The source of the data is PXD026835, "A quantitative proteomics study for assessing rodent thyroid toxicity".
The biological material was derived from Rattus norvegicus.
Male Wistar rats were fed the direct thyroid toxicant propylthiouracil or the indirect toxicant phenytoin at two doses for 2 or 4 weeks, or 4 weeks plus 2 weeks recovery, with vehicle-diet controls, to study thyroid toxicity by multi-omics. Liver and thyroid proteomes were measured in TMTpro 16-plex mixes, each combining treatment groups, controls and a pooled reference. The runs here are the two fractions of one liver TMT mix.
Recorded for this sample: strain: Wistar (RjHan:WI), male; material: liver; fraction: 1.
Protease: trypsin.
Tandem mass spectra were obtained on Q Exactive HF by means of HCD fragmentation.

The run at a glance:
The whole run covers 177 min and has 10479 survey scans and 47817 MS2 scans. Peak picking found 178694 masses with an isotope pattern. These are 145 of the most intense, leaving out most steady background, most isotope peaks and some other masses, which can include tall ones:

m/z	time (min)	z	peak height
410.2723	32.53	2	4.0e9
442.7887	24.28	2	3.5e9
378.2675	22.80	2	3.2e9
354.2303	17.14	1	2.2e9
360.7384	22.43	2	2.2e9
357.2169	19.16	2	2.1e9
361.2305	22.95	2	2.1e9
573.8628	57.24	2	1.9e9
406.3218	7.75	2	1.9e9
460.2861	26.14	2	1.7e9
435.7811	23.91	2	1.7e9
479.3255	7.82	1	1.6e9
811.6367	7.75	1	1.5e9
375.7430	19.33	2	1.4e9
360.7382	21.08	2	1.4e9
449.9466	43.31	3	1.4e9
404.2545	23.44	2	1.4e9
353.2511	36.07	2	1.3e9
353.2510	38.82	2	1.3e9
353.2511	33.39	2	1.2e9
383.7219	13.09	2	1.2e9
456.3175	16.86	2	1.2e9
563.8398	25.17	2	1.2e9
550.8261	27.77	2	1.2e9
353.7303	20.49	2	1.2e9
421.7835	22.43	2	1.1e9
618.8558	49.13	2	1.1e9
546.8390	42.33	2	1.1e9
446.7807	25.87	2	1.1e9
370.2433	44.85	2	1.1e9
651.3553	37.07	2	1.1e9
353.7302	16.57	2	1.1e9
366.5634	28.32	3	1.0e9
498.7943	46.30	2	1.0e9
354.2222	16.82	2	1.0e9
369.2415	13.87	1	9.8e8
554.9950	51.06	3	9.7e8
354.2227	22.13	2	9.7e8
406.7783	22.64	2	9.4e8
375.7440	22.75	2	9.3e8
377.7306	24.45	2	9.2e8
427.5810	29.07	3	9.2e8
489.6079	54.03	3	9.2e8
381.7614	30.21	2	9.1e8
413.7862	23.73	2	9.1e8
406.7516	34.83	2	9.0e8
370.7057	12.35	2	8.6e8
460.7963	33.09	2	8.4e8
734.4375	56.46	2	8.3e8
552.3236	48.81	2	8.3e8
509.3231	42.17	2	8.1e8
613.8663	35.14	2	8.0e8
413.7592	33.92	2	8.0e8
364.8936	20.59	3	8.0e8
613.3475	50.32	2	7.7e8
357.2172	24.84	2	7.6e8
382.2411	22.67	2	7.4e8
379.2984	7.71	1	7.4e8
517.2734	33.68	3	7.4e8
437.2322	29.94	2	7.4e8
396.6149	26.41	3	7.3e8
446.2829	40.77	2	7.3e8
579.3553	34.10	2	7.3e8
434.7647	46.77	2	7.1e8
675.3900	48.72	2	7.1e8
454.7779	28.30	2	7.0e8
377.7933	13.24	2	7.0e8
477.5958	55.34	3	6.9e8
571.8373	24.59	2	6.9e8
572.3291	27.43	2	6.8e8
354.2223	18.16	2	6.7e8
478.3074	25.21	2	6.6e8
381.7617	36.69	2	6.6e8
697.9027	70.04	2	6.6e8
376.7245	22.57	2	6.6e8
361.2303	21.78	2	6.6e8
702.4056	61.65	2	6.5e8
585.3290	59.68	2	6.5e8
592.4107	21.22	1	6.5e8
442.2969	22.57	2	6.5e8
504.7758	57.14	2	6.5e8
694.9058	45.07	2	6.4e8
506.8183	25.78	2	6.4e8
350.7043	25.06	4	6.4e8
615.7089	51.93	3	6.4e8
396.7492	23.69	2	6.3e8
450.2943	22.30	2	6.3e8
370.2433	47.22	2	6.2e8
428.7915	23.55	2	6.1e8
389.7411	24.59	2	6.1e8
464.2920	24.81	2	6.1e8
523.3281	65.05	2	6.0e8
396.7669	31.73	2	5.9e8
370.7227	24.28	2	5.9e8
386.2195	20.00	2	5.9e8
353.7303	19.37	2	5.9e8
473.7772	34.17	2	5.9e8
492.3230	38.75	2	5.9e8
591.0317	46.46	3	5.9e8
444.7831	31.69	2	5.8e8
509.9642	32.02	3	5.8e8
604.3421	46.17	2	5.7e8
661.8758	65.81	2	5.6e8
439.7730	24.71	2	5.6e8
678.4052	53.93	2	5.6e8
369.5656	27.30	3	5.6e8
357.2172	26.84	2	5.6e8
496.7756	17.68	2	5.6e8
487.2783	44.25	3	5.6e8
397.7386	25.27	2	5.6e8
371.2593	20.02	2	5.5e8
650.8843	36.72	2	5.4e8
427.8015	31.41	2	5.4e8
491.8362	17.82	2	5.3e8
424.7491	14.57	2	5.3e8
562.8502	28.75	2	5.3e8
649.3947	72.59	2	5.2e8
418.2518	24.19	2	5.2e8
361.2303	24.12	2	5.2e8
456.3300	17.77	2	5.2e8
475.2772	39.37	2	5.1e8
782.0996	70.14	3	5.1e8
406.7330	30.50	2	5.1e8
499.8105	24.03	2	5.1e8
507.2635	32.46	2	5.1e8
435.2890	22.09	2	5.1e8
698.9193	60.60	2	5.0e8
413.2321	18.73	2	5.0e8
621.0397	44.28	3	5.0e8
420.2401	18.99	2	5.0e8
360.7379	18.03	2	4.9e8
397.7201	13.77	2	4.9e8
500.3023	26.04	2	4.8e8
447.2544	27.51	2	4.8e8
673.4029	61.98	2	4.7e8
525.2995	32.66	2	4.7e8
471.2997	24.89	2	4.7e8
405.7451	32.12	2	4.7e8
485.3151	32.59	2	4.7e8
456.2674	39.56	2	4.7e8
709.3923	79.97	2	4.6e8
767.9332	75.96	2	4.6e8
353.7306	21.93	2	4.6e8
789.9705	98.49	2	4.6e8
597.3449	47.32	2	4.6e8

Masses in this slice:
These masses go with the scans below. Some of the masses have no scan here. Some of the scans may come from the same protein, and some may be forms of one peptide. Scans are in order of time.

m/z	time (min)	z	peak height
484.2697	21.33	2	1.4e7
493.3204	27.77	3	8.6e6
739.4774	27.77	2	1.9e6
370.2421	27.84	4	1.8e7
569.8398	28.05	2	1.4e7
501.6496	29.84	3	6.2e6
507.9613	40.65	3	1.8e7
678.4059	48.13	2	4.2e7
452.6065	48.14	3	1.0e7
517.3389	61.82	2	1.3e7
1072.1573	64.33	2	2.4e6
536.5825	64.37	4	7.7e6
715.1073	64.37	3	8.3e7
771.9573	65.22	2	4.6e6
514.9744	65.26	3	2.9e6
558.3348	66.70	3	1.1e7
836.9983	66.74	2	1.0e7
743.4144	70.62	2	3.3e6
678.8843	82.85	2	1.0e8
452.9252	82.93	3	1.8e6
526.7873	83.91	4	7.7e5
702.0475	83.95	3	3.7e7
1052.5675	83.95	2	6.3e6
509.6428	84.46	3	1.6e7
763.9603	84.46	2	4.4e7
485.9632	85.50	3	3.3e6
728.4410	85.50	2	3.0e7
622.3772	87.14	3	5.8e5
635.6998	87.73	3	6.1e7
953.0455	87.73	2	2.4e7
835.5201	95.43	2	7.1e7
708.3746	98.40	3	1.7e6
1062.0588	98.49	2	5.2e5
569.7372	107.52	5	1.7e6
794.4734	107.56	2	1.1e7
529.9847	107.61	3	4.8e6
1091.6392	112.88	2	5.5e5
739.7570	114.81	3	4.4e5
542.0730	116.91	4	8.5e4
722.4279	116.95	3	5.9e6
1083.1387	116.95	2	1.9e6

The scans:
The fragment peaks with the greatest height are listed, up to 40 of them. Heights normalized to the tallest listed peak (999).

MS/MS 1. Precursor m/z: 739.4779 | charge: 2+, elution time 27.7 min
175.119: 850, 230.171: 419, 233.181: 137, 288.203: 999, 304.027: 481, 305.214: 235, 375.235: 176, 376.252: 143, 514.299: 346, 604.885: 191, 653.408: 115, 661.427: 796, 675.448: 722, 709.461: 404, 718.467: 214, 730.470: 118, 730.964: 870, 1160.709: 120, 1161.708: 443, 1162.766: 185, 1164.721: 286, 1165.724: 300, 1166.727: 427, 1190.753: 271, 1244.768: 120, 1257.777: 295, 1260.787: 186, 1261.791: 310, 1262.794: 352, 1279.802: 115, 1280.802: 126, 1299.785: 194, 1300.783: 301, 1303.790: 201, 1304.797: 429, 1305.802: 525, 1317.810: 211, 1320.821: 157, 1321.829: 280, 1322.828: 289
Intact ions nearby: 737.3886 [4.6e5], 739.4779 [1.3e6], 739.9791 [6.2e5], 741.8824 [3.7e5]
What each peak is:
mz,ion
175.119,y1 +R
288.203,y2 +L
514.299,y4 +PE
376.252,b1 +(+304.21)-A
1190.753,b5
730.470,p-H2O++
730.964,p-NH3++
305.214,intact tag
Proposed peptide: (+304.21)-AK(+304.21)RPELR - fairly confident

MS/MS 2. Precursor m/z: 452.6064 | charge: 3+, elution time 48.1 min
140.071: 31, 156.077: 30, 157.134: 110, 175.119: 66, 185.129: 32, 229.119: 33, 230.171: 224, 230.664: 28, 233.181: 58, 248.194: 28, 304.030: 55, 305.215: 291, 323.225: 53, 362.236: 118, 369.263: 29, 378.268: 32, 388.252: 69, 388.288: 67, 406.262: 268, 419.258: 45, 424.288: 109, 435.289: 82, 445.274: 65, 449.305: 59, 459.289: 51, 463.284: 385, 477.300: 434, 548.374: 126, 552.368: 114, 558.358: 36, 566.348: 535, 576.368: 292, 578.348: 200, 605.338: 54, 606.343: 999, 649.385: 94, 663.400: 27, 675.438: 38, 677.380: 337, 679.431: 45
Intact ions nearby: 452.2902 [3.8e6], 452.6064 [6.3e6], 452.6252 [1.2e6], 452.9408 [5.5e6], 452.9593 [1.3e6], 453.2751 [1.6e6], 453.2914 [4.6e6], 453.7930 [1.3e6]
What each peak is:
mz,ion
566.348,y2 +DK(+304.21)
679.431,y3 +L
406.262,b1 +(+304.21)-T
477.300,b2 +A
606.343,b3 +E
677.380,b4 +A
459.289,b2-H2O
378.268,a1
449.305,a2
578.348,a3
649.385,a4
157.134,internal AL-CO
185.129,internal AL
229.119,internal LD
305.215,intact tag
Proposed peptide: (+304.21)-TAEALDK(+304.21) - fairly confident

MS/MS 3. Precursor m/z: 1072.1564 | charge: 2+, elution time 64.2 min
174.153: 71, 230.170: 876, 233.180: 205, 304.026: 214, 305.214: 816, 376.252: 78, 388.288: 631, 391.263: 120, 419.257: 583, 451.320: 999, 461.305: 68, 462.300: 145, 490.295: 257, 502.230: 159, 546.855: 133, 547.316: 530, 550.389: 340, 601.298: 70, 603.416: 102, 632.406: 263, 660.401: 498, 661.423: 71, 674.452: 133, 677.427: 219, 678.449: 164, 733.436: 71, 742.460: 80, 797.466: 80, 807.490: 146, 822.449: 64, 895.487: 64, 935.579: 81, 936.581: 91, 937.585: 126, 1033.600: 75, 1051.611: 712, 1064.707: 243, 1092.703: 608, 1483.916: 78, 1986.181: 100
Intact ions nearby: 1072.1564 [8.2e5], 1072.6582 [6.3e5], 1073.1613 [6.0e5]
What each peak is:
mz,ion
451.320,y1 +K(+304.21)
550.389,y2 +V
678.449,y3 +Q
807.490,y4 +E
1051.611,y6 +PF
1483.916,y7 +K(+304.21)
742.460,y7++
419.257,b1 +(+304.21)-N
490.295,b2 +A
547.316,b3 +G
660.401,b4 +L
1092.703,b5 +K(+304.21)
546.855,b5++
733.436,b8++ +PFE
797.466,b9++ +Q
661.423,y3-NH3
1033.600,y6-H2O
391.263,a1
462.300,a2
632.406,a4
1064.707,a5
502.230,internal PFEQ
601.298,internal PFEQV
603.416,internal GLK(+304.21)
674.452,internal AGLK(+304.21)
677.427,internal K(+304.21)PF
305.214,intact tag
Proposed peptide: (+304.21)-NAGLK(+304.21)PFEQVK(+304.21) - confident

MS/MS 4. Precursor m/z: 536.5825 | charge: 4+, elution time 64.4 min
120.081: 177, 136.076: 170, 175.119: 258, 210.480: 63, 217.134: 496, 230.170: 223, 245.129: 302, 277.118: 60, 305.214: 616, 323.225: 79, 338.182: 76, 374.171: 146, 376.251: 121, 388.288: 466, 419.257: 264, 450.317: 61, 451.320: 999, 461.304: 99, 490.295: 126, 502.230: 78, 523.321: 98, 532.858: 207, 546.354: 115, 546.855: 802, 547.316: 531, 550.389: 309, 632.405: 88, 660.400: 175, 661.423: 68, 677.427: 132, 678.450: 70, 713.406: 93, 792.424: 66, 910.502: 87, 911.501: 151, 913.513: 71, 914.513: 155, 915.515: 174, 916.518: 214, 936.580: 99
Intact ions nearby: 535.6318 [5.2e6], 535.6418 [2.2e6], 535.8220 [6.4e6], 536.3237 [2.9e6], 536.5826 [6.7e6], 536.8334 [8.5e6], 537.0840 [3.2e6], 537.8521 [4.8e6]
The same neutral mass as scan 3, in a different charge state and at about the same time. Recurring here: that scan's b1, b2, b3, b4, b5++, y1, y2 and y3.
What each peak is:
mz,ion
451.320,y1 +K(+304.21)
550.389,y2 +V
678.450,y3 +Q
419.257,b1 +(+304.21)-N
490.295,b2 +A
547.316,b3 +G
660.400,b4 +L
546.855,b5++ +K(+304.21)
661.423,y3-NH3
632.405,a4
217.134,internal PF-CO
245.129,internal PF
277.118,internal FE
374.171,internal PFE
502.230,internal PFEQ
677.427,internal K(+304.21)PF
120.081,immonium F
305.214,intact tag
Proposed peptide: (+304.21)-NAGLK(+304.21)PFEQVK(+304.21) - confident

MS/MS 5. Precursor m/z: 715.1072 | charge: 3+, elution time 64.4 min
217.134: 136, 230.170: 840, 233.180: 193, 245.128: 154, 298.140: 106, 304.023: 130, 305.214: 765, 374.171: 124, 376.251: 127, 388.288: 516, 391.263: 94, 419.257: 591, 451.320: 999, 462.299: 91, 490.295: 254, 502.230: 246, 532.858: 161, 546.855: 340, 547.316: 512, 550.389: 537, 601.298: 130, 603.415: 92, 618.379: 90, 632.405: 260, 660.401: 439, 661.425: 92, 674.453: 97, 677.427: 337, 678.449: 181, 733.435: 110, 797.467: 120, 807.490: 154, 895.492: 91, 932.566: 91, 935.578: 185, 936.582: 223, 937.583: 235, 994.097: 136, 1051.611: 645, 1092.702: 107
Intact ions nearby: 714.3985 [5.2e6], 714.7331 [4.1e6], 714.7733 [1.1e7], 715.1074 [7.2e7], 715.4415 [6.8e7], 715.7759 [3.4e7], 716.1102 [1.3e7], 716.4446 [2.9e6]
Same neutral mass as scan 4, at another charge and at about the same time. The peaks in common include that scan's b1, b2, b3, b4, b5++, y1, y2 and y3.
What each peak is:
mz,ion
451.320,y1 +K(+304.21)
550.389,y2 +V
678.449,y3 +Q
807.490,y4 +E
1051.611,y6 +PF
419.257,b1 +(+304.21)-N
490.295,b2 +A
547.316,b3 +G
660.401,b4 +L
1092.702,b5 +K(+304.21)
546.855,b5++
733.435,b8++ +PFE
797.467,b9++ +Q
661.425,y3-NH3
391.263,a1
462.299,a2
632.405,a4
217.134,internal PF-CO
245.128,internal PF
374.171,internal PFE
502.230,internal PFEQ
601.298,internal PFEQV
603.415,internal GLK(+304.21)
674.453,internal AGLK(+304.21)
677.427,internal K(+304.21)PF
305.214,intact tag
Proposed peptide: (+304.21)-NAGLK(+304.21)PFEQVK(+304.21) - confident

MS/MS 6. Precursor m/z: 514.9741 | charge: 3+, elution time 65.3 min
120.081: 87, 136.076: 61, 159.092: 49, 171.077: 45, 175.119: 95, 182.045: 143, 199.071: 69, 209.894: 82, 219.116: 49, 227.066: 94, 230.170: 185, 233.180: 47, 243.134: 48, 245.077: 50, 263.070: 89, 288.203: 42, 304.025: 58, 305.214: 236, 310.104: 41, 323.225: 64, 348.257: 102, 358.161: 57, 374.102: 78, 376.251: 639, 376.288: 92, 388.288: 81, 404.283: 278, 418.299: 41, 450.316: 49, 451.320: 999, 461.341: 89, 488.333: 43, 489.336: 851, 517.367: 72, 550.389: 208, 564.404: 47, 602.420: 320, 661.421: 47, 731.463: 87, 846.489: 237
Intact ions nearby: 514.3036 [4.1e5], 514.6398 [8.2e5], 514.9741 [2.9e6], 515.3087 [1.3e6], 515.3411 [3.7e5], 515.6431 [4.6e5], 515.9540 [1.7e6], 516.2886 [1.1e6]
What each peak is:
mz,ion
451.320,y1 +K(+304.21)
550.389,y2 +V
376.251,b1 +(+304.21)-A
489.336,b2 +I
602.420,b3 +L
731.463,b4 +E
846.489,b5 +D
348.257,a1
461.341,a2
227.066,internal ED-H2O
243.134,internal LE
245.077,internal ED
263.070,internal DM(+15.99)
358.161,internal LED
305.214,intact tag
Proposed peptide: (+304.21)-AILEDM(+15.99)VK(+304.21) - confident

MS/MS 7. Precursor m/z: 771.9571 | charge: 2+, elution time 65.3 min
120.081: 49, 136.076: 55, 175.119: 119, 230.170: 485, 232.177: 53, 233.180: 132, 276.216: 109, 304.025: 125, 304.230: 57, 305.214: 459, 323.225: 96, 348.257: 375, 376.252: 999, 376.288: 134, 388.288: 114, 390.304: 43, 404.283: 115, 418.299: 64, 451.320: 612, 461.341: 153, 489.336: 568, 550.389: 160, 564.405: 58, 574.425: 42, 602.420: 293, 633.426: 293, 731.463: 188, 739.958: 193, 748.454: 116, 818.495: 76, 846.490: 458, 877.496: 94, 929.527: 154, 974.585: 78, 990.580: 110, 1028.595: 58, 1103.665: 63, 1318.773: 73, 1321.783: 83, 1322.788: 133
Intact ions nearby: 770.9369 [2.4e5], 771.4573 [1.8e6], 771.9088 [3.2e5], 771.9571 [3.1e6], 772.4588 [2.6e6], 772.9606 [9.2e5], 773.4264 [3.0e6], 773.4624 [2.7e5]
The same neutral mass as scan 6, in a different charge state and at about the same time. Shared peaks include that scan's b1, b2, b3, b4, b5, y1 and y2.
What each peak is:
mz,ion
451.320,y1 +K(+304.21)
550.389,y2 +V
376.252,b1 +(+304.21)-A
489.336,b2 +I
602.420,b3 +L
731.463,b4 +E
846.490,b5 +D
633.426,y3-CH4SO
748.454,y4-CH4SO
877.496,y5-CH4SO
990.580,y6-CH4SO
1103.665,y7-CH4SO
929.527,b6-CH4SO
1028.595,b7-CH4SO
348.257,a1
461.341,a2
574.425,a3
818.495,a5
739.958,p-CH4SO++
305.214,intact tag
Proposed peptide: (+304.21)-AILEDM(+15.99)VK(+304.21) - confident

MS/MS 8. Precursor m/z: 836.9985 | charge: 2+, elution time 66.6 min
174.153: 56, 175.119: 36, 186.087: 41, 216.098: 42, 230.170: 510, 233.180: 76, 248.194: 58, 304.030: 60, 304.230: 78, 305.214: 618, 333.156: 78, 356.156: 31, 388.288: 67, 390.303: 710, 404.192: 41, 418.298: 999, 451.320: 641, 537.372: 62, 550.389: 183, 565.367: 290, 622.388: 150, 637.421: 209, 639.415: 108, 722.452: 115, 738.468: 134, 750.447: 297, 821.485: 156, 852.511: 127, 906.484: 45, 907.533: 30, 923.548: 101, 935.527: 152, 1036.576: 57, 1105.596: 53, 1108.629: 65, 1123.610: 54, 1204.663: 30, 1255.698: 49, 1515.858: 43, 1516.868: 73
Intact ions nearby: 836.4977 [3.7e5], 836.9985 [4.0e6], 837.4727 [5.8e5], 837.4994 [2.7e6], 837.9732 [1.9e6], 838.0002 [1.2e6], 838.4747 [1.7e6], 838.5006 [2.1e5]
What each peak is:
mz,ion
451.320,y1 +K(+304.21)
550.389,y2 +V
637.421,y3 +S
738.468,y4 +T
852.511,y5 +N
923.548,y6 +A
1108.629,y8 +GQ
1255.698,y9 +F
418.298,b1 +(+304.21)-I
565.367,b2 +F
622.388,b3 +G
750.447,b4 +Q
821.485,b5 +A
935.527,b6 +N
1036.576,b7 +T
1123.610,b8 +S
1105.596,b8-H2O
1204.663,b9-H2O
390.303,a1
537.372,a2
722.452,a4
907.533,a6
186.087,internal GQ
216.098,internal NT
333.156,internal FGQ
404.192,internal FGQA
305.214,intact tag
Proposed peptide: (+304.21)-IFGQANTSVK(+304.21) - confident

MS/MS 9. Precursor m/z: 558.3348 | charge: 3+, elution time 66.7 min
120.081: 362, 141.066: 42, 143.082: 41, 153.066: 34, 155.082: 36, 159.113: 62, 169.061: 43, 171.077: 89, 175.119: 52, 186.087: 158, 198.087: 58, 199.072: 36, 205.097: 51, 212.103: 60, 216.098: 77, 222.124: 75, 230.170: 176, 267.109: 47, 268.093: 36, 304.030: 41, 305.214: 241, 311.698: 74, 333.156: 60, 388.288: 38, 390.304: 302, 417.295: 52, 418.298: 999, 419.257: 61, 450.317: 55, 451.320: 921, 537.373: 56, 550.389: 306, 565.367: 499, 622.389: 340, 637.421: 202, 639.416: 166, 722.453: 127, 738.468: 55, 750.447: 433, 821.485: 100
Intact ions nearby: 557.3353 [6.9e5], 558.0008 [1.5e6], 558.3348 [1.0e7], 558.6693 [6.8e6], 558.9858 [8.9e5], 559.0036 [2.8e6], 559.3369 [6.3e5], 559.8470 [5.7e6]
The same neutral mass as scan 8, at another charge and at about the same time. The peaks in common include that scan's b2, b3, b4, b5, y1, y2, y3 and y4.
What each peak is:
mz,ion
451.320,y1 +K(+304.21)
550.389,y2 +V
637.421,y3 +S
738.468,y4 +T
418.298,b1 +(+304.21)-I
565.367,b2 +F
622.389,b3 +G
750.447,b4 +Q
821.485,b5 +A
390.304,a1
537.373,a2
722.453,a4
186.087,internal GQ
198.087,internal NT-H2O
205.097,internal FG
216.098,internal NT
333.156,internal FGQ
120.081,immonium F
305.214,intact tag
Proposed peptide: (+304.21)-IFGQANTSVK(+304.21) - confident

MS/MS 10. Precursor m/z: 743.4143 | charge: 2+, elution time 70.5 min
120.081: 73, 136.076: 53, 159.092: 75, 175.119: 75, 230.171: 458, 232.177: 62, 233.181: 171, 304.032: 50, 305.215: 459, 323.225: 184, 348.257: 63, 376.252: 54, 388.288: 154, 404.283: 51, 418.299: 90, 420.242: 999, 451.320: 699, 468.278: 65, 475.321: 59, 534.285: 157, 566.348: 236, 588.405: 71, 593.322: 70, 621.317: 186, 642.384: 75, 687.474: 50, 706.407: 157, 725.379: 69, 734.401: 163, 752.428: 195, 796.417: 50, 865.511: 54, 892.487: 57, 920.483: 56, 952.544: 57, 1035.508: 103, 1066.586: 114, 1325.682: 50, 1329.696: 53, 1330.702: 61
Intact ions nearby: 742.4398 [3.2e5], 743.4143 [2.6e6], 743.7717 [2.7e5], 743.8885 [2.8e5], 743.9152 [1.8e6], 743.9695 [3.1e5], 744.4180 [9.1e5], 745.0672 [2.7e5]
What each peak is:
mz,ion
451.320,y1 +K(+304.21)
566.348,y2 +D
752.428,y3 +W
865.511,y4 +L
952.544,y5 +S
1066.586,y6 +N
420.242,b1 +(+304.21)-N(+0.98)
534.285,b2 +N
621.317,b3 +S
734.401,b4 +L
920.483,b5 +W
1035.508,b6 +D
593.322,a3
706.407,a4
892.487,a5
159.092,immonium W
305.215,intact tag
Proposed peptide: (+304.21)-N(+0.98)NSLWDK(+304.21) - confident

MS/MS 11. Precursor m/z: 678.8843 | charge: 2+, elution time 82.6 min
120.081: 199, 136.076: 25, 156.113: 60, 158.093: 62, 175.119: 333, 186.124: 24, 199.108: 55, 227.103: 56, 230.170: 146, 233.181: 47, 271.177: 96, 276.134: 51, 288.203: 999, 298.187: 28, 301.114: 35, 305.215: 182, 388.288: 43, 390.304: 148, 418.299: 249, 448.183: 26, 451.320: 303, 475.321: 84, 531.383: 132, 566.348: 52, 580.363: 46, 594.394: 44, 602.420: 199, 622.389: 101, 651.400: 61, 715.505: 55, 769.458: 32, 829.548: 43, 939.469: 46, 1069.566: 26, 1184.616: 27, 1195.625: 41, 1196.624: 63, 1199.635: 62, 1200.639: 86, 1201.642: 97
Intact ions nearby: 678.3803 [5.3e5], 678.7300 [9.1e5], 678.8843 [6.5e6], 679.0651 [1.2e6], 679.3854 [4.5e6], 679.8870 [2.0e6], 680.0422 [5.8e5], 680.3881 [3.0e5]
What each peak is:
mz,ion
175.119,y1 +R
288.203,y2 +I
939.469,y8
418.299,b1 +(+304.21)-I
475.321,b2 +G
622.389,b3 +F
769.458,b4 +F
1069.566,b7 +QGD
158.093,y1-NH3
271.177,y2-NH3
390.304,a1
594.394,a3
276.134,internal FQ
301.114,internal QGD
448.183,internal FQGD
120.081,immonium F
305.215,intact tag
Proposed peptide: (+304.21)-IGFFQGDIR - confident

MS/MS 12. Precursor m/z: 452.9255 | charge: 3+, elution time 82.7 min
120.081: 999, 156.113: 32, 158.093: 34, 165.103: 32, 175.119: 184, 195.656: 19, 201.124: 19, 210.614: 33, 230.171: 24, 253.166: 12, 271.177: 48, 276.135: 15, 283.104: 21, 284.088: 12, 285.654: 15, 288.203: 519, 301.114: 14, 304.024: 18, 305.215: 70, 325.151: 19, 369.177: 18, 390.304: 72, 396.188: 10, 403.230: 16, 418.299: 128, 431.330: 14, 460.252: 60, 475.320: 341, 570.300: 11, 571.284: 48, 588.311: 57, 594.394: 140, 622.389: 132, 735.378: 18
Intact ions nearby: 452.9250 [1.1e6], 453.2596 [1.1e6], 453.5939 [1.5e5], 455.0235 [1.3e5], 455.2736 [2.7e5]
The same neutral mass as scan 11, in a different charge state and at about the same time. Shared peaks include that scan's b1, b2, b3, y1 and y2.
What each peak is:
mz,ion
175.119,y1 +R
288.203,y2 +I
403.230,y3 +D
460.252,y4 +G
588.311,y5 +Q
735.378,y6 +F
418.299,b1 +(+304.21)-I
475.320,b2 +G
622.389,b3 +F
158.093,y1-NH3
271.177,y2-NH3
570.300,y5-H2O
571.284,y5-NH3
285.654,y5-H2O++
390.304,a1
594.394,a3
276.135,internal FQ
301.114,internal QGD
120.081,immonium F
305.215,intact tag
Proposed peptide: (+304.21)-IGFFQGDIR - confident

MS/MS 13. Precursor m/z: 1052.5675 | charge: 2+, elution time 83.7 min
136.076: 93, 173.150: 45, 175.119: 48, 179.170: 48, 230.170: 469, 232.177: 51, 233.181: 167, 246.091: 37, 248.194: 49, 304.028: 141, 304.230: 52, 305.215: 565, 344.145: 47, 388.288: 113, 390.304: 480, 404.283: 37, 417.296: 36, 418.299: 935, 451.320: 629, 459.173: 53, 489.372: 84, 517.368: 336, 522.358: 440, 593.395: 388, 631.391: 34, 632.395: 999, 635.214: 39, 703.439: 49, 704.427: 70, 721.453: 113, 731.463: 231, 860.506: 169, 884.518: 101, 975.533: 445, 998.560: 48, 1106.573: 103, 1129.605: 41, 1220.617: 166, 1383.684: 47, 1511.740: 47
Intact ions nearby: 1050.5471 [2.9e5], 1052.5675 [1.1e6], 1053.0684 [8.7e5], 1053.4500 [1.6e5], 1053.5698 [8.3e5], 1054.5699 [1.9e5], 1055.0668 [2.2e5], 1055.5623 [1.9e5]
What each peak is:
mz,ion
451.320,y1 +K(+304.21)
522.358,y2 +A
593.395,y3 +A
721.453,y4 +Q
884.518,y5 +Y
998.560,y6 +N
1129.605,y7 +M
418.299,b1 +(+304.21)-L
517.368,b2 +V
632.395,b3 +D
731.463,b4 +V
860.506,b5 +E
975.533,b6 +D
1106.573,b7 +M
1220.617,b8 +N
1383.684,b9 +Y
1511.740,b10 +Q
703.439,y4-H2O
704.427,y4-NH3
390.304,a1
489.372,a2
246.091,internal MN
344.145,internal DVE
459.173,internal DVED
136.076,immonium Y
305.215,intact tag
Proposed peptide: (+304.21)-LVDVEDMNYQAAK(+304.21) - confident

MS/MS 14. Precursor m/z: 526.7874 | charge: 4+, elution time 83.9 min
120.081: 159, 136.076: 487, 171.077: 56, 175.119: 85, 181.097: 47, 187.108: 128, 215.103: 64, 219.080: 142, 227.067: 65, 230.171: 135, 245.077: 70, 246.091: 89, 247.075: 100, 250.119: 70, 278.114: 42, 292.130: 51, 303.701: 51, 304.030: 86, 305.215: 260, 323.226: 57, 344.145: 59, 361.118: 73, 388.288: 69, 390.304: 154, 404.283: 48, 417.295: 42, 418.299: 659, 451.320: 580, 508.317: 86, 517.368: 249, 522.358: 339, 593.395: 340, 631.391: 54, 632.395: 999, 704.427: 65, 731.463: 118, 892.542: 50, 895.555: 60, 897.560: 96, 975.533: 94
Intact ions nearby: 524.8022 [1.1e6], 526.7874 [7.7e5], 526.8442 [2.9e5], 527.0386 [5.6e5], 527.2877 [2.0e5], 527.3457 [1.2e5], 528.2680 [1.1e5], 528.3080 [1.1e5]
Same neutral mass as scan 13, in a different charge state and at about the same time. The peaks in common include scan 13's b1, b2, b3, b4, b6, y1, y2 and y3.
What each peak is:
mz,ion
451.320,y1 +K(+304.21)
522.358,y2 +A
593.395,y3 +A
418.299,b1 +(+304.21)-L
517.368,b2 +V
632.395,b3 +D
731.463,b4 +V
975.533,b6 +ED
704.427,y4-NH3
390.304,a1
187.108,internal VD-CO
215.103,internal VD
219.080,internal DM-CO
227.067,internal ED-H2O
245.077,internal ED
246.091,internal MN
247.075,internal DM
250.119,internal NY-CO
278.114,internal NY
292.130,internal YQ
344.145,internal DVE
361.118,internal DMN
136.076,immonium Y
305.215,intact tag
Proposed peptide: (+304.21)-LVDVEDMNYQAAK(+304.21) - confident

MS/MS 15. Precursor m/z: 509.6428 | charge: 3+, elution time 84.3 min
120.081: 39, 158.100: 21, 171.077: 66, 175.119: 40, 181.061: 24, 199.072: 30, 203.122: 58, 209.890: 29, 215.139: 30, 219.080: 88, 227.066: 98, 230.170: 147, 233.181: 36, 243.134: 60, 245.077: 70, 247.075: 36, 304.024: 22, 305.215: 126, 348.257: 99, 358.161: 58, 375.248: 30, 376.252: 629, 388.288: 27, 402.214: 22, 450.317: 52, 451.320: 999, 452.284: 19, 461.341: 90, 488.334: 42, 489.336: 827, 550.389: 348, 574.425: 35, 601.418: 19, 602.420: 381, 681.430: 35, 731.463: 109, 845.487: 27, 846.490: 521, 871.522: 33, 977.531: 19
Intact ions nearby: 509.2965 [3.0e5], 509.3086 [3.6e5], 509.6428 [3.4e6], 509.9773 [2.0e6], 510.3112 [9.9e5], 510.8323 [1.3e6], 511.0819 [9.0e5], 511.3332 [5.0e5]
Against scan 7, this peptide measures about 15.99 Da lighter. The peaks in common include that scan's b1, b2, b3, b4, b5, y1 and y2.
What each peak is:
mz,ion
451.320,y1 +K(+304.21)
550.389,y2 +V
681.430,y3 +M
376.252,b1 +(+304.21)-A
489.336,b2 +I
602.420,b3 +L
731.463,b4 +E
846.490,b5 +D
977.531,b6 +M
348.257,a1
461.341,a2
574.425,a3
215.139,internal LE-CO
219.080,internal DM-CO
227.066,internal ED-H2O
243.134,internal LE
245.077,internal ED
247.075,internal DM
358.161,internal LED
305.215,intact tag
Proposed peptide: (+304.21)-AILEDMVK(+304.21) - confident

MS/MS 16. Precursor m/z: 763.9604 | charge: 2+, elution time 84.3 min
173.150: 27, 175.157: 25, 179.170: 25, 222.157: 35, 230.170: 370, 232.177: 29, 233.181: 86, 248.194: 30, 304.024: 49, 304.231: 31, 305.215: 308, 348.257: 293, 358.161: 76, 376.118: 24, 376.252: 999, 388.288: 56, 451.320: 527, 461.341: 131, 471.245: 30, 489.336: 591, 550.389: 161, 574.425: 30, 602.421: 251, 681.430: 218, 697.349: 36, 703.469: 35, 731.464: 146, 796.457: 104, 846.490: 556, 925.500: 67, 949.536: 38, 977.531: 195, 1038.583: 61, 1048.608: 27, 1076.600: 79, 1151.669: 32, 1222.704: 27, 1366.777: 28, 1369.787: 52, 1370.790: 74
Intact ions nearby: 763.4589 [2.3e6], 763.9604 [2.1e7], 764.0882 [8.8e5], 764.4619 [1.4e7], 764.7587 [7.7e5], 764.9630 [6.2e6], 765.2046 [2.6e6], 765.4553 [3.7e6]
Same neutral mass as scan 15, at another charge and at about the same time. The peaks in common include scan 15's b2, b3, b4, b5, b6, y1, y2 and y3.
What each peak is:
mz,ion
451.320,y1 +K(+304.21)
550.389,y2 +V
681.430,y3 +M
796.457,y4 +D
925.500,y5 +E
1038.583,y6 +L
1151.669,y7 +I
376.252,b1 +(+304.21)-A
489.336,b2 +I
602.421,b3 +L
731.464,b4 +E
846.490,b5 +D
977.531,b6 +M
1076.600,b7 +V
348.257,a1
461.341,a2
574.425,a3
703.469,a4
949.536,a6
1048.608,a7
358.161,internal LED
376.118,internal EDM
471.245,internal ILED
305.215,intact tag
Proposed peptide: (+304.21)-AILEDMVK(+304.21) - confident

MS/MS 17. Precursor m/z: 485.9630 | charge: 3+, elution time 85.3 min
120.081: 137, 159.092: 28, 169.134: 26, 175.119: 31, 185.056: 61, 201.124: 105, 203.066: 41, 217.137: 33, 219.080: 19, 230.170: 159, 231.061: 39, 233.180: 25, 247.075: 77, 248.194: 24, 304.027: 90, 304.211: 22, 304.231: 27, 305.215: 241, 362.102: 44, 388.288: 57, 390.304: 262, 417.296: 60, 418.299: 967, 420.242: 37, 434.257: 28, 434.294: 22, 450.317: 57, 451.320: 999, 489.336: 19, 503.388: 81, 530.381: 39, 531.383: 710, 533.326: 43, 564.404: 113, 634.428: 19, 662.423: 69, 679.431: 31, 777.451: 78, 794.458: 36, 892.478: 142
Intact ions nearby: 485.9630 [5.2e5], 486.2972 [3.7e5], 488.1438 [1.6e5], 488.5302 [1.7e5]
What each peak is:
mz,ion
451.320,y1 +K(+304.21)
564.404,y2 +L
679.431,y3 +D
794.458,y4 +D
418.299,b1 +(+304.21)-L
531.383,b2 +L
662.423,b3 +M
777.451,b4 +D
892.478,b5 +D
434.294,y1-NH3
390.304,a1
503.388,a2
634.428,a3
203.066,internal DD-CO
219.080,internal MD-CO
231.061,internal DD
247.075,internal MD
362.102,internal MDD
305.215,intact tag
Proposed peptide: (+304.21)-LLMDDLK(+304.21) - confident

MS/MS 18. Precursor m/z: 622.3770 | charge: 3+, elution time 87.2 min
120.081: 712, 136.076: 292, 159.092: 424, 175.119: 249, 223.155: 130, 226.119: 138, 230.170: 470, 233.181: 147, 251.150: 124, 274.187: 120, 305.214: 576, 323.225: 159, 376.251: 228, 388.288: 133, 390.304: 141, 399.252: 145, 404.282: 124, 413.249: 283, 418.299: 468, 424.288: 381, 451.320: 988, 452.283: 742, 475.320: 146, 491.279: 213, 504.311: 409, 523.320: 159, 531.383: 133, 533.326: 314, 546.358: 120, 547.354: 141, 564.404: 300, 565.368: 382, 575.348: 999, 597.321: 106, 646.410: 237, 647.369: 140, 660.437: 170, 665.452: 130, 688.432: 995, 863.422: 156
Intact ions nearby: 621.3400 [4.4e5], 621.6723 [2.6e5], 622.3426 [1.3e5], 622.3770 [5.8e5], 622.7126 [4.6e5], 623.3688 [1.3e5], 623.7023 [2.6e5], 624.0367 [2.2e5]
What each peak is:
mz,ion
451.320,y1 +K(+304.21)
564.404,y2 +L
665.452,y3 +T
376.251,b1 +(+304.21)-A
504.311,b2 +Q
575.348,b3 +A
688.432,b4 +L
413.249,b5++ +H
547.354,a3
660.437,a4
223.155,internal LH-CO
251.150,internal LH
120.081,immonium F
305.214,intact tag
Proposed peptide: (+304.21)-AQALHLFDTLK(+304.21) - confident

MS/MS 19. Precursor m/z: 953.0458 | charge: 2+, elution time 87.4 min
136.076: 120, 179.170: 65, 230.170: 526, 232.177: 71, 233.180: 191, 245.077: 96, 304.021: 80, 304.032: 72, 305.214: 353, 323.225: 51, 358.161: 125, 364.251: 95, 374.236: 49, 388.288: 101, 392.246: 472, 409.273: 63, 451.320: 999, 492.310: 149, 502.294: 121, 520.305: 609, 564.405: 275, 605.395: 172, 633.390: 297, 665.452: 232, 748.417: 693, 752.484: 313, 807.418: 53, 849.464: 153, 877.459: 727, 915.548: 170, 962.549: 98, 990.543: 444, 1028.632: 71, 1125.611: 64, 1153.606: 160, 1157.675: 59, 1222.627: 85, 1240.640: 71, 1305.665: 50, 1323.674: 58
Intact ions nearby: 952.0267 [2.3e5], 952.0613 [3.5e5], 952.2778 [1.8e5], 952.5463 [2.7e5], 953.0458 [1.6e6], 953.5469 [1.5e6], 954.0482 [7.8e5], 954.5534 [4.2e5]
What each peak is:
mz,ion
451.320,y1 +K(+304.21)
564.405,y2 +I
665.452,y3 +T
752.484,y4 +S
915.548,y5 +Y
1028.632,y6 +L
1157.675,y7 +E
392.246,b1 +(+304.21)-S
520.305,b2 +Q
633.390,b3 +I
748.417,b4 +D
877.459,b5 +E
990.543,b6 +L
1153.606,b7 +Y
1240.640,b8 +S
502.294,b2-H2O
1222.627,b8-H2O
1323.674,b9-H2O
364.251,a1
492.310,a2
605.395,a3
849.464,a5
962.549,a6
1125.611,a7
245.077,internal DE
358.161,internal IDE
136.076,immonium Y
305.214,intact tag
Proposed peptide: (+304.21)-SQIDELYSTIK(+304.21) - confident

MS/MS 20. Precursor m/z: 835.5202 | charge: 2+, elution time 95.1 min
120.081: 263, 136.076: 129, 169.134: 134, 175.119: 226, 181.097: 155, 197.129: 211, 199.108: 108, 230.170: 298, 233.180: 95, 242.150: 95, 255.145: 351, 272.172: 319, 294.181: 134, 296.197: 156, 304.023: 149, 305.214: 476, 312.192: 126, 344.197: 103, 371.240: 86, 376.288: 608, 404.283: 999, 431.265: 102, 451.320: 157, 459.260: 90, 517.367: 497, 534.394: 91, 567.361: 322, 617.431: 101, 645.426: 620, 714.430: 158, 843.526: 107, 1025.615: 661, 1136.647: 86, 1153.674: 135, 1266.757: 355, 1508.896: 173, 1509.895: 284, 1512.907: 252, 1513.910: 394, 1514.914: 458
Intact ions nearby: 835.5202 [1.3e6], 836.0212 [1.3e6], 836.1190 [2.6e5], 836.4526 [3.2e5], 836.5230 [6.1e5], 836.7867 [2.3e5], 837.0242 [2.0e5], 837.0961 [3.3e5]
What each peak is:
mz,ion
175.119,y1 +R
272.172,y2 +P
371.240,y3 +V
567.361,y5 +PV
714.430,y6 +F
1025.615,y9 +PTI
1153.674,y10 +Q
1266.757,y11 +L
404.283,b1 +(+304.21)-V
517.367,b2 +L
645.426,b3 +Q
843.526,b5 +PT
255.145,y2-NH3
1136.647,y10-NH3
376.288,a1
617.431,a3
169.134,internal PV-CO
181.097,internal PT-H2O
197.129,internal PV
199.108,internal PT
242.150,internal LQ
294.181,internal PTI-H2O
296.197,internal PVV
312.192,internal PTI
344.197,internal FPV
459.260,internal PTIF
120.081,immonium F
305.214,intact tag
Proposed peptide: (+304.21)-VLQPTIFPVVPR - confident

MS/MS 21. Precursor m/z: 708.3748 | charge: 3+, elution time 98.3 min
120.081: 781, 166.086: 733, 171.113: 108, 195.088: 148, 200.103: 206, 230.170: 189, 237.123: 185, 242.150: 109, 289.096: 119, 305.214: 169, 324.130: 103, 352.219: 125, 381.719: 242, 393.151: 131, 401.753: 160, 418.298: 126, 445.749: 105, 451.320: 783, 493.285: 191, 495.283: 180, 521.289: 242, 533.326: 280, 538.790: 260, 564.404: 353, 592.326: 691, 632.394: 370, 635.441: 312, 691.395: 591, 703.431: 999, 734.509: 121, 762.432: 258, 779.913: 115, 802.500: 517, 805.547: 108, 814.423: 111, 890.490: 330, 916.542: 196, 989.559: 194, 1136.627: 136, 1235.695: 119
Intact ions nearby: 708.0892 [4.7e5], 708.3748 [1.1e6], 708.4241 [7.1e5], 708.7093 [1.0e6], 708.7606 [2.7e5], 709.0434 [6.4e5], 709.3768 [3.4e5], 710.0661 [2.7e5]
What each peak is:
mz,ion
166.086,y1 +F
237.123,y2 +A
521.289,b2 +(+304.21)-SE
592.326,b3 +A
691.395,b4 +V
762.432,b5 +A
890.490,b6 +Q
989.559,b7 +V
1136.627,b8 +F
1235.695,b9 +V
779.913,b12++ +HGE
814.423,b13-H2O++
171.113,internal AV
195.088,internal HG
200.103,internal AQ
242.150,internal LQ
324.130,internal HGE
120.081,immonium F
305.214,intact tag
Proposed peptide: (+304.21)-SEAVAQVFVHGESLQAF - confident

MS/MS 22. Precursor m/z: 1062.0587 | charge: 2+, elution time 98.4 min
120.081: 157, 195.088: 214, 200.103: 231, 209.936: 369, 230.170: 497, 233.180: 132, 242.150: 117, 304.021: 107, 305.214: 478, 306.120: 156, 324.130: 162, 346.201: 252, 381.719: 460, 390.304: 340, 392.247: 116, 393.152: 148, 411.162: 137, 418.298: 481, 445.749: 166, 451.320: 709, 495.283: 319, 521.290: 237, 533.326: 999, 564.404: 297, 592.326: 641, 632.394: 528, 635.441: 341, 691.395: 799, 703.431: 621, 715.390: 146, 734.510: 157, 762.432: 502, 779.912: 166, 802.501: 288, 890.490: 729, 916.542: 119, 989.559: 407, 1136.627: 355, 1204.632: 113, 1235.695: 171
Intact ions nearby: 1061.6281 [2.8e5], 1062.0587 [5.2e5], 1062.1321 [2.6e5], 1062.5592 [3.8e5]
The same neutral mass as scan 21, in a different charge state and at about the same time. Recurring here: that scan's b3, b4, b5, b6, b7, b8, b9 and b12++.
What each peak is:
mz,ion
392.247,b1 +(+304.21)-S
521.290,b2 +E
592.326,b3 +A
691.395,b4 +V
762.432,b5 +A
890.490,b6 +Q
989.559,b7 +V
1136.627,b8 +F
1235.695,b9 +V
715.390,b11++ +HG
779.912,b12++ +E
242.150,internal AVA
306.120,internal HGE-H2O
324.130,internal HGE
411.162,internal HGES
120.081,immonium F
305.214,intact tag
Proposed peptide: (+304.21)-SEAVAQVFVHGESLQAF - confident

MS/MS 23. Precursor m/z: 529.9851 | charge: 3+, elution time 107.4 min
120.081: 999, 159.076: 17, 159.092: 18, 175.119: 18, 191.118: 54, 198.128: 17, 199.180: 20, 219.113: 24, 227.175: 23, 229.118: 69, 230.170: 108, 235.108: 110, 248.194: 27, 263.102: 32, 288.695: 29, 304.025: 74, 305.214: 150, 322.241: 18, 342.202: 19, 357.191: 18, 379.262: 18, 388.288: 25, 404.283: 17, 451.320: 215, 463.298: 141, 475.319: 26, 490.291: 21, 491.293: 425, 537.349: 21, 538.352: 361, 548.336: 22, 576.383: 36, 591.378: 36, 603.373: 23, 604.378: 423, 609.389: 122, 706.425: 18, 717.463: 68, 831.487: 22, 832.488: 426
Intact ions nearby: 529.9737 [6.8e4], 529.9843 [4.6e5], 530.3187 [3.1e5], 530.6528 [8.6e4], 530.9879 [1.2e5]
What each peak is:
mz,ion
451.320,y1 +K(+304.21)
538.352,y2 +S
609.389,y3 +A
491.293,b1 +(+304.21)-W
604.378,b2 +L
717.463,b3 +L
832.488,b4 +D
591.378,y3-H2O
463.298,a1
576.383,a2
159.076,internal AS
191.118,internal FA-CO
199.180,internal LL-CO
219.113,internal FA
227.175,internal LL
229.118,internal LD
235.108,internal DF-CO
263.102,internal DF
342.202,internal LLD
120.081,immonium F
159.092,immonium W
305.214,intact tag
Proposed peptide: (+304.21)-WLLDFASK(+304.21) - confident

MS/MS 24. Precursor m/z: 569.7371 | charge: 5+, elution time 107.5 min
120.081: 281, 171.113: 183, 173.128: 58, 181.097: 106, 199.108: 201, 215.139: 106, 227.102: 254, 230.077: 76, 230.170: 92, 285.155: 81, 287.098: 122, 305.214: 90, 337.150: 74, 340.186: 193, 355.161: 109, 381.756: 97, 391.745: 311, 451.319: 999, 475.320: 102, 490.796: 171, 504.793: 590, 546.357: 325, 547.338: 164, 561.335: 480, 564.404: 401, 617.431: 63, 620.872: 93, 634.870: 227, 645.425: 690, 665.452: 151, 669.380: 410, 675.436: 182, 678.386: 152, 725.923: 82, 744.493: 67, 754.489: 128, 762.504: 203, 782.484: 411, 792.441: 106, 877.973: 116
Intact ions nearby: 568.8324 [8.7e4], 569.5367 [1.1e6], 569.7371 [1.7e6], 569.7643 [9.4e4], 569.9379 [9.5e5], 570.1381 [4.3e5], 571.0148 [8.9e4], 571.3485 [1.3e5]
What each peak is:
mz,ion
451.319,y1 +K(+304.21)
564.404,y2 +L
665.452,y3 +T
762.504,y4 +P
381.756,y4++
475.320,b2 +(+304.21)-GI
546.357,b3 +A
645.425,b4 +V
782.484,b5 +H
391.745,b5++
504.793,b7++ +PE
561.335,b8++ +L
634.870,b9++ +F
678.386,b10++ +S
792.441,b12++ +ID
877.973,b14++ +NG
744.493,y4-H2O
669.380,b10-H2O++
725.923,b11-H2O++
617.431,a4
754.489,a5
171.113,internal AV
181.097,internal TP-H2O
199.108,internal TP
215.139,internal LT
227.102,internal PE
230.077,internal DN
285.155,internal NGL
287.098,internal DNG
340.186,internal PEL
120.081,immonium F
305.214,intact tag
Proposed peptide: (+304.21)-GIAVHPELFSIDNGLLTPTLK(+304.21) with an M+1 precursor - confident

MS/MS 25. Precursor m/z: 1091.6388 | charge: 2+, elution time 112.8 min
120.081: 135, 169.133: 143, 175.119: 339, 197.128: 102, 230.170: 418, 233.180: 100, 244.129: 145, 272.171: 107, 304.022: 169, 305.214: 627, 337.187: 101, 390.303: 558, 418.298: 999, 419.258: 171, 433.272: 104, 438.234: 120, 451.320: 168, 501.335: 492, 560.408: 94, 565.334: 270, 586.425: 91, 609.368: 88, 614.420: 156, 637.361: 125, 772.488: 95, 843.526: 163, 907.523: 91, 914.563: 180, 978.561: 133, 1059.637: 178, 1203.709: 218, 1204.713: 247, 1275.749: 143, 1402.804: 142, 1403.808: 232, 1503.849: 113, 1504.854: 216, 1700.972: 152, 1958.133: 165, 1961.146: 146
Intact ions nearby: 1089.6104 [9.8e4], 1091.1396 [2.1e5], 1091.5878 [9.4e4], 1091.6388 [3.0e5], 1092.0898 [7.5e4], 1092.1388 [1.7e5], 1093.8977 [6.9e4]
What each peak is:
mz,ion
175.119,y1 +R
1203.709,y11
1402.804,y14 +GAA
1503.849,y15 +T
418.298,b1 +(+304.21)-L
565.334,b2 +M(+15.99)
907.523,b6
978.561,b7 +A
501.335,b2-CH4SO
614.420,b3-CH4SO
772.488,b5-CH4SO
843.526,b6-CH4SO
914.563,b7-CH4SO
390.303,a1
120.081,immonium F
305.214,intact tag
1204.713,y11 iso1
1403.808,y14 iso1
1504.854,y15 iso1
Proposed peptide: (+304.21)-LM(+15.99)ITGAAPVSATVLTFLR with an M+1 precursor - fairly confident

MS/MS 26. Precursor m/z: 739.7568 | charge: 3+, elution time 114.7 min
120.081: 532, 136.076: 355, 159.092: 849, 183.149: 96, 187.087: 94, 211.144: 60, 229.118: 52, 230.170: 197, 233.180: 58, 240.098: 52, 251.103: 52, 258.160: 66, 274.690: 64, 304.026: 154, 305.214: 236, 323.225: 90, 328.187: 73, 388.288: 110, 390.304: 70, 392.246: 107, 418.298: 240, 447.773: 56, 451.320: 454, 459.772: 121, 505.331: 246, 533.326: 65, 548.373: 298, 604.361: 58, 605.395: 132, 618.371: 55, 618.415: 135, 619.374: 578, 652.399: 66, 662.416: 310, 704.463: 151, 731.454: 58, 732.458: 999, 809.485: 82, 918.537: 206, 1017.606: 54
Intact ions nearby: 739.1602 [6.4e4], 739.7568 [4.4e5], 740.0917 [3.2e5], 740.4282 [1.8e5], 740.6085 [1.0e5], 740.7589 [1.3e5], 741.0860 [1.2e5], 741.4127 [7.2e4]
What each peak is:
mz,ion
451.320,y1 +K(+304.21)
548.373,y2 +P
274.690,y2++
605.395,y3 +G
662.416,y4 +G
809.485,y5 +F
418.298,b1 +(+304.21)-I
505.331,b2 +S
619.374,b3 +N
732.458,b4 +I
918.537,b5 +W
1017.606,b6 +V
390.304,a1
704.463,a4
229.118,internal LD
328.187,internal VLD
120.081,immonium F
136.076,immonium Y
159.092,immonium W
305.214,intact tag
Proposed peptide: (+304.21)-ISNIWVLDYFGGPK(+304.21) - confident

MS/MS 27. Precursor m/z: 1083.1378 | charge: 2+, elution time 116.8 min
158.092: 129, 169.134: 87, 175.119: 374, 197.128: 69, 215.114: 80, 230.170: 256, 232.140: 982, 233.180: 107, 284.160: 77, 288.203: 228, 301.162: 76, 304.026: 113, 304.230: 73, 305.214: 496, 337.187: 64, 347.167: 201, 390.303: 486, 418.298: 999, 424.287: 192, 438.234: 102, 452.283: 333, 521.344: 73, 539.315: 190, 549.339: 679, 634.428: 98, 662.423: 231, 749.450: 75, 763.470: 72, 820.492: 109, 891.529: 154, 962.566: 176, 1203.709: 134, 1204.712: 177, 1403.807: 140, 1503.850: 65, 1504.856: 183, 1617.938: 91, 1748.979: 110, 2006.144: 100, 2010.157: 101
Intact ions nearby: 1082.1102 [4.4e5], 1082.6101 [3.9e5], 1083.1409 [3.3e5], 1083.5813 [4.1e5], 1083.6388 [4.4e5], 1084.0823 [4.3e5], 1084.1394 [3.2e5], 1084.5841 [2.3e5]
What each peak is:
mz,ion
175.119,y1 +R
288.203,y2 +L
1203.709,y11
1503.850,y15
418.298,b1 +(+304.21)-L
549.339,b2 +M
662.423,b3 +I
763.470,b4 +T
820.492,b5 +G
891.529,b6 +A
962.566,b7 +A
158.092,y1-NH3
390.303,a1
521.344,a2
634.428,a3
169.134,internal PV-CO
197.128,internal PV
284.160,internal PVS
305.214,intact tag
1204.712,y11 iso1
Proposed peptide: (+304.21)-LMITGAAPVSATVLTFLR - confident

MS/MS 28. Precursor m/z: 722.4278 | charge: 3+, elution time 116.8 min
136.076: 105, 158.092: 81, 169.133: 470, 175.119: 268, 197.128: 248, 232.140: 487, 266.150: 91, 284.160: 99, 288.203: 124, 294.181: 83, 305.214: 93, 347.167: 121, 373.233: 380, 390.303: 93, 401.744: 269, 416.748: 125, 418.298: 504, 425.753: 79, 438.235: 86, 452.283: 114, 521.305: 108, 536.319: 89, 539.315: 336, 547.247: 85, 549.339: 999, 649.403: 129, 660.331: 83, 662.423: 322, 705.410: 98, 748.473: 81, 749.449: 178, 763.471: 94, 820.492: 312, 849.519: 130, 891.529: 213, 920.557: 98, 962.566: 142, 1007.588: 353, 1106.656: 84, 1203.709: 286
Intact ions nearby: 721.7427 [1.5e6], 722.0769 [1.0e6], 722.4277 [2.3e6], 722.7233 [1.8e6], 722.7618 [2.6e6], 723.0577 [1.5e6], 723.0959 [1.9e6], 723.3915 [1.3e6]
The same neutral mass as scan 27, at another charge and at about the same time. Shared peaks include scan 27's b3, b4, b5, b6, b7, y1, y2 and y11.
What each peak is:
mz,ion
175.119,y1 +R
288.203,y2 +L
536.319,y4 +TF
649.403,y5 +L
748.473,y6 +V
849.519,y7 +T
920.557,y8 +A
1007.588,y9 +S
1106.656,y10 +V
1203.709,y11 +P
418.298,b1 +(+304.21)-L
549.339,b2 +M
662.423,b3 +I
763.471,b4 +T
820.492,b5 +G
891.529,b6 +A
962.566,b7 +A
158.092,y1-NH3
416.748,y7-NH3++
390.303,a1
169.133,internal PV-CO
197.128,internal PV
266.150,internal PVS-H2O
284.160,internal PVS
305.214,intact tag
Proposed peptide: (+304.21)-LMITGAAPVSATVLTFLR - confident

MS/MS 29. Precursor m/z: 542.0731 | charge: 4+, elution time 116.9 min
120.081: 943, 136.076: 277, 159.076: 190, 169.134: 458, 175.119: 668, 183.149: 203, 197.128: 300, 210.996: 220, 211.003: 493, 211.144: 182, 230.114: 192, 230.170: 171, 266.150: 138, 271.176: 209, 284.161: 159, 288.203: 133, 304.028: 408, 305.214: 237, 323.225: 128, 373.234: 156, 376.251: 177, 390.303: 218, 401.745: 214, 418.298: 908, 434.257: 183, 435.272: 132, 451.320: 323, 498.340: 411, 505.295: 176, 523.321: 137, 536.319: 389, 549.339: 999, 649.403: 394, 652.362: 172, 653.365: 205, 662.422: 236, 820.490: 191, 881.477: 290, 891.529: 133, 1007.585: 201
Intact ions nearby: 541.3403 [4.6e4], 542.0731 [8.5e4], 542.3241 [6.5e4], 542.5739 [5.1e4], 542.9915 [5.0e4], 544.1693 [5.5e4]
Same neutral mass as scan 28, in a different charge state and at about the same time. Recurring here: that scan's b3, b5, b6, y1, y2, y4, y5 and y9.
What each peak is:
mz,ion
175.119,y1 +R
288.203,y2 +L
435.272,y3 +F
536.319,y4 +T
649.403,y5 +L
1007.585,y9
418.298,b1 +(+304.21)-L
549.339,b2 +M
662.422,b3 +I
820.490,b5 +TG
891.529,b6 +A
271.176,y2-NH3
390.303,a1
159.076,internal TG
169.134,internal PV-CO
197.128,internal PV
230.114,internal TGA
266.150,internal PVS-H2O
284.161,internal PVS
120.081,immonium F
305.214,intact tag
Proposed peptide: (+304.21)-LMITGAAPVSATVLTFLR - confident

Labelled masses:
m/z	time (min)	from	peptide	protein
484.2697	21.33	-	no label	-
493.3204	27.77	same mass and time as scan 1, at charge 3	(+304.21)-AK(+304.21)RPELR	Acsl1 (or a close relative)
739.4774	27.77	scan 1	(+304.21)-AK(+304.21)RPELR	Acsl1 (or a close relative)
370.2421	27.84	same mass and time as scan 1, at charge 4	(+304.21)-AK(+304.21)RPELR	Acsl1 (or a close relative)
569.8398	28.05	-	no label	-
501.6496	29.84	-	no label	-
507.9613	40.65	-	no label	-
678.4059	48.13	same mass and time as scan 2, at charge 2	(+304.21)-TAEALDK(+304.21)	Acsl1
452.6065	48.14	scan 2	(+304.21)-TAEALDK(+304.21)	Acsl1
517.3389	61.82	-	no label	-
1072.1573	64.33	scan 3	(+304.21)-NAGLK(+304.21)PFEQVK(+304.21)	Acsl1
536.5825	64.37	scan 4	(+304.21)-NAGLK(+304.21)PFEQVK(+304.21)	Acsl1
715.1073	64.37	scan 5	(+304.21)-NAGLK(+304.21)PFEQVK(+304.21)	Acsl1
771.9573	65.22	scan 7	(+304.21)-AILEDM(+15.99)VK(+304.21)	Acsl1
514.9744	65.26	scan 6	(+304.21)-AILEDM(+15.99)VK(+304.21)	Acsl1
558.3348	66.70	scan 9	(+304.21)-IFGQANTSVK(+304.21)	Acsl1
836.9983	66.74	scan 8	(+304.21)-IFGQANTSVK(+304.21)	Acsl1
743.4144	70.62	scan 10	(+304.21)-N(+0.98)NSLWDK(+304.21)	Acsl1
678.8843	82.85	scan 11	(+304.21)-IGFFQGDIR	Acsl1 (or a close relative)
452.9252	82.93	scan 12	(+304.21)-IGFFQGDIR	Acsl1 (or a close relative)
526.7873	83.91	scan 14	(+304.21)-LVDVEDMNYQAAK(+304.21)	Acsl1
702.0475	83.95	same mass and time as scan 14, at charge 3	(+304.21)-LVDVEDMNYQAAK(+304.21)	Acsl1
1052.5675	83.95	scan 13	(+304.21)-LVDVEDMNYQAAK(+304.21)	Acsl1
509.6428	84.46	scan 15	(+304.21)-AILEDMVK(+304.21)	Acsl1
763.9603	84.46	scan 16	(+304.21)-AILEDMVK(+304.21)	Acsl1
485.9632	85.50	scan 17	(+304.21)-LLMDDLK(+304.21)	Acsl1
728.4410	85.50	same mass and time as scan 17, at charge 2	(+304.21)-LLMDDLK(+304.21)	Acsl1
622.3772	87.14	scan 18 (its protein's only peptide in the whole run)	(+304.21)-AQALHLFDTLK(+304.21)	Nbas (rests on one peptide)
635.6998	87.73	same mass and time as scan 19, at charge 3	(+304.21)-SQIDELYSTIK(+304.21)	Acsl1
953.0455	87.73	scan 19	(+304.21)-SQIDELYSTIK(+304.21)	Acsl1
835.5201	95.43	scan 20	(+304.21)-VLQPTIFPVVPR	Acsl1
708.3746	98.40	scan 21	(+304.21)-SEAVAQVFVHGESLQAF	Acsl1
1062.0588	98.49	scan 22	(+304.21)-SEAVAQVFVHGESLQAF	Acsl1
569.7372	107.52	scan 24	(+304.21)-GIAVHPELFSIDNGLLTPTLK(+304.21) with an M+1 precursor	Acsl1
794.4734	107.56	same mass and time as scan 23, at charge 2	(+304.21)-WLLDFASK(+304.21)	Acsl1
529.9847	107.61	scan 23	(+304.21)-WLLDFASK(+304.21)	Acsl1
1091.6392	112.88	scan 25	(+304.21)-LM(+15.99)ITGAAPVSATVLTFLR with an M+1 precursor	Acsl1
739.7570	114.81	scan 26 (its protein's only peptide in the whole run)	(+304.21)-ISNIWVLDYFGGPK(+304.21)	Creg1 (rests on one peptide)
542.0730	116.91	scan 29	(+304.21)-LMITGAAPVSATVLTFLR	Acsl1
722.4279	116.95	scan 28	(+304.21)-LMITGAAPVSATVLTFLR	Acsl1
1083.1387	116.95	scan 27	(+304.21)-LMITGAAPVSATVLTFLR	Acsl1

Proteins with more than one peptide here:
- Scans 1, 2, 3, 4, 5, 6, 7, 8, 9, 10, 11, 12, 13, 14, 15, 16, 17, 19, 20, 21, 22, 23, 24, 25, 27, 28 and 29: 15 peptides of Long-chain-fatty-acid--CoA ligase 1 (Acsl1, P18163). These scans cover residues 342-369, 378-387, 389-396, 409-415, 431-448, 492-504, 527-533, 581-597, 634-641, 645-683 and 688-698 of its 699 residues. 2 of the peptides could also come from a close relative.